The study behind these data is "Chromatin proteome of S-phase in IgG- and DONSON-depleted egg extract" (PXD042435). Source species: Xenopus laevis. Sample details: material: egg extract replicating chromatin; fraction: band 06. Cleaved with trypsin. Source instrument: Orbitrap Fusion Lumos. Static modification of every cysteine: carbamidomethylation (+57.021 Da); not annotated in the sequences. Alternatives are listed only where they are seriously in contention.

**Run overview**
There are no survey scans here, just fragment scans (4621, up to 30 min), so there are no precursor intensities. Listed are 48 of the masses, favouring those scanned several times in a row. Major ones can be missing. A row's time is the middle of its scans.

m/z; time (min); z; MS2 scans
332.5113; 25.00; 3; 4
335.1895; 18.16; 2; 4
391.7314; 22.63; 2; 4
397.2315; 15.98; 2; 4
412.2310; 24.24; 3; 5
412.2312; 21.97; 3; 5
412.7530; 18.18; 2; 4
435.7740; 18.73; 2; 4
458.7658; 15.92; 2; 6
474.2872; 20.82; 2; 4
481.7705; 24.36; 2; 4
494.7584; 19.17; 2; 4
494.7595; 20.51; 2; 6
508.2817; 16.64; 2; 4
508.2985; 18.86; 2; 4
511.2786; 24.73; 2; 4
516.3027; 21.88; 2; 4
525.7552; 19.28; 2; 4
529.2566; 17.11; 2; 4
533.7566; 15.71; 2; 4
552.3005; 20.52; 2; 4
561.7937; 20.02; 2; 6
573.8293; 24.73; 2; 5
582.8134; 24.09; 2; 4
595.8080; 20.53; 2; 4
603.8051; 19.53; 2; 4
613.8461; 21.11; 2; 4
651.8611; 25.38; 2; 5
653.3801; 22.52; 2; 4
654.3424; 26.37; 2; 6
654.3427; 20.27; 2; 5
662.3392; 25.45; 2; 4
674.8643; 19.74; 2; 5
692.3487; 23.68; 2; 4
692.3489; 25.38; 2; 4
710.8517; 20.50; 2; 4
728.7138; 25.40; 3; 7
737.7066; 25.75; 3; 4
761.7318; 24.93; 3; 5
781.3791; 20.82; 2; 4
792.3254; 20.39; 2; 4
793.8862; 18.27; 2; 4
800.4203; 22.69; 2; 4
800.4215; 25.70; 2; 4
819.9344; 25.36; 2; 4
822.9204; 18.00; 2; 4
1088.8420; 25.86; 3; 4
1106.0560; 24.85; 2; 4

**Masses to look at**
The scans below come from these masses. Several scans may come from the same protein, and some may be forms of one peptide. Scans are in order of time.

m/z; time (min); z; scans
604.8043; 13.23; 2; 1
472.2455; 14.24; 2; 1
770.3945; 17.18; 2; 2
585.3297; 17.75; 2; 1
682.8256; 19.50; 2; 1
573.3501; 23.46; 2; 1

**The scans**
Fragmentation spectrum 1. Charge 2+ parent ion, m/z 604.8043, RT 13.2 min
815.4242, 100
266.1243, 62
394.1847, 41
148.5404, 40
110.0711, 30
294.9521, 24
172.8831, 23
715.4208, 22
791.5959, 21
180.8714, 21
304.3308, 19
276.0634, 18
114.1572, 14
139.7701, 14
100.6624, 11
What each peak is:
- 815.42: y7
- 266.12: b3 +AGH
- 394.18: b4 +Q
- 110.07: immonium H
Candidate: AGHQPTLEEAR - 0.60

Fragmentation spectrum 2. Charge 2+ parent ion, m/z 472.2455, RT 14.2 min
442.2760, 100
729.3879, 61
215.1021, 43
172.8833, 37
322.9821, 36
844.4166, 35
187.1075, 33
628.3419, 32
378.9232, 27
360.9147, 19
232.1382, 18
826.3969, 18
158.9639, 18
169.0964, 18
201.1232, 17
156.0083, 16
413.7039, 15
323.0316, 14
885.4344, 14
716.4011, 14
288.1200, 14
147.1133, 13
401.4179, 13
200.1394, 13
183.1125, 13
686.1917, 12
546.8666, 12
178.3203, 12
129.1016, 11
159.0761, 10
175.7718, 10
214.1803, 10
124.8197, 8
What each peak is:
- 232.14: y2 +GR
- 442.28: y4 +PI
- 628.34: y6 +GE
- 729.39: y7 +T
- 844.42: y8 +D
- 215.10: b2 +VD
- 826.40: y8-18
- 413.70: y8-18^2
- 187.11: a2
- 159.08: internal TG
- 288.12: internal TGE
Candidate: VDTGEPIGR - 0.90

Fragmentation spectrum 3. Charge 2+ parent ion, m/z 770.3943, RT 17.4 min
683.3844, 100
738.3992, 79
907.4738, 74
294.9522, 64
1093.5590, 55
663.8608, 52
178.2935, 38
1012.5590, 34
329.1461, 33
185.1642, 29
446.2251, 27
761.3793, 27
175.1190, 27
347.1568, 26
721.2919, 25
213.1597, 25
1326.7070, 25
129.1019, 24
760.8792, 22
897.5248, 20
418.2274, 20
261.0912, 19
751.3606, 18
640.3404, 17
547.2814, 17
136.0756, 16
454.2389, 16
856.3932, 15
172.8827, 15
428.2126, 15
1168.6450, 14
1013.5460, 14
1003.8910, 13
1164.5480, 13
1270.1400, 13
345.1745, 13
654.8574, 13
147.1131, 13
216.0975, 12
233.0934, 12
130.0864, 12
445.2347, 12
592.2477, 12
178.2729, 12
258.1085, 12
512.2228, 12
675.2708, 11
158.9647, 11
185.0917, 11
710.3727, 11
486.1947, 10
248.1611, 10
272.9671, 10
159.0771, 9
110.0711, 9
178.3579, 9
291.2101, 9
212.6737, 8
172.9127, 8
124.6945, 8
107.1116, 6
What each peak is: none made
Candidate: unknown

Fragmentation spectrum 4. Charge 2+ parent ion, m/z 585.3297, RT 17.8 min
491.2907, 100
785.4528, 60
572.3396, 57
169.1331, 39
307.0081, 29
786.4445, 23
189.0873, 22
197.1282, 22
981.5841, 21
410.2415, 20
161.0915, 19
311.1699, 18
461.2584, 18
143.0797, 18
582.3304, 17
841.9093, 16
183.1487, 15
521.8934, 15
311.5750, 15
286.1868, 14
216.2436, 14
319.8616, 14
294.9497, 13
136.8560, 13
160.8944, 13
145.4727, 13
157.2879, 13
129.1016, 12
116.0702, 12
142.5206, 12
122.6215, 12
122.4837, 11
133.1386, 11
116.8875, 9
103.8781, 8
What each peak is:
- 572.34: y5
- 785.45: y7 +NV
- 491.29: y9^2 +PV
- 189.09: b2 +ST
- 129.10: y1-18
- 161.09: a2
- 311.17: internal PVN
- 410.24: internal PVNV
Candidate: STPVNVPLSQK - 0.90

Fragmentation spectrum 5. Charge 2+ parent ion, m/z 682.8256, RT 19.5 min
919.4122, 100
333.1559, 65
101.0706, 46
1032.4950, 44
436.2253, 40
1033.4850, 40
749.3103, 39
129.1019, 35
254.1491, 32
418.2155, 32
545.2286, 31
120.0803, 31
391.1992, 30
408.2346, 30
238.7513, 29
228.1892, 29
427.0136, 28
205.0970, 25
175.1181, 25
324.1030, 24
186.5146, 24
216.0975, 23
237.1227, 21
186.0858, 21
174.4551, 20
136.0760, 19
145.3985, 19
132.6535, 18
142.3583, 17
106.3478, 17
What each peak is:
- 175.12: y1 +R
- 749.31: y6
- 919.41: y8 +GL
- 1032.50: y9 +L
- 205.10: b2 +FG
- 333.16: b3 +Q
- 101.07: immonium Q
- 120.08: immonium F
Candidate: FGQLGLNDETDR - 0.99

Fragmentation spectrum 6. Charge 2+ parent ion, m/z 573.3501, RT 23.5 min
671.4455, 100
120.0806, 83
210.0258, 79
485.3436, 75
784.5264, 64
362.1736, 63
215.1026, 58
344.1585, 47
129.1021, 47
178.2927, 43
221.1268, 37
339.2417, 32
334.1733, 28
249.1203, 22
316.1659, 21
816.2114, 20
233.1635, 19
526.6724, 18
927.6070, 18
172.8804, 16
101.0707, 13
What each peak is:
- 485.34: y4
- 671.45: y6 +SV
- 784.53: y7 +I
- 215.10: b2 +(+42.01)-AT
- 362.17: b3 +F
- 129.10: y1-18
- 344.16: b3-18
- 334.17: a3
- 339.24: internal PLK
- 120.08: immonium F
Candidate: (+42.01)-ATFISVPLKK - 0.90

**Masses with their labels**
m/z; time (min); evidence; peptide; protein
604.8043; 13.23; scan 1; AGHQPTLEEAR (uncertain); Aminopeptidase (A0A974BW98), if the peptide is right
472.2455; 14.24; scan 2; VDTGEPIGR; hsp90ab1
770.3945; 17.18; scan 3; unlabelled; -
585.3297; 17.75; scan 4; STPVNVPLSQK; pdcd6ip
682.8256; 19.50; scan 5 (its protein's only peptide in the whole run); FGQLGLNDETDR; herc4.S (rests on one peptide)
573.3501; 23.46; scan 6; (+42.01)-ATFISVPLKK; pdcd6ip

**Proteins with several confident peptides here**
- Scans 4 and 6: 2 peptides of Programmed cell death 6-interacting protein (pdcd6ip, Q9W6C5). These scans cover residues 2-11 and 339-349 of its 867 residues.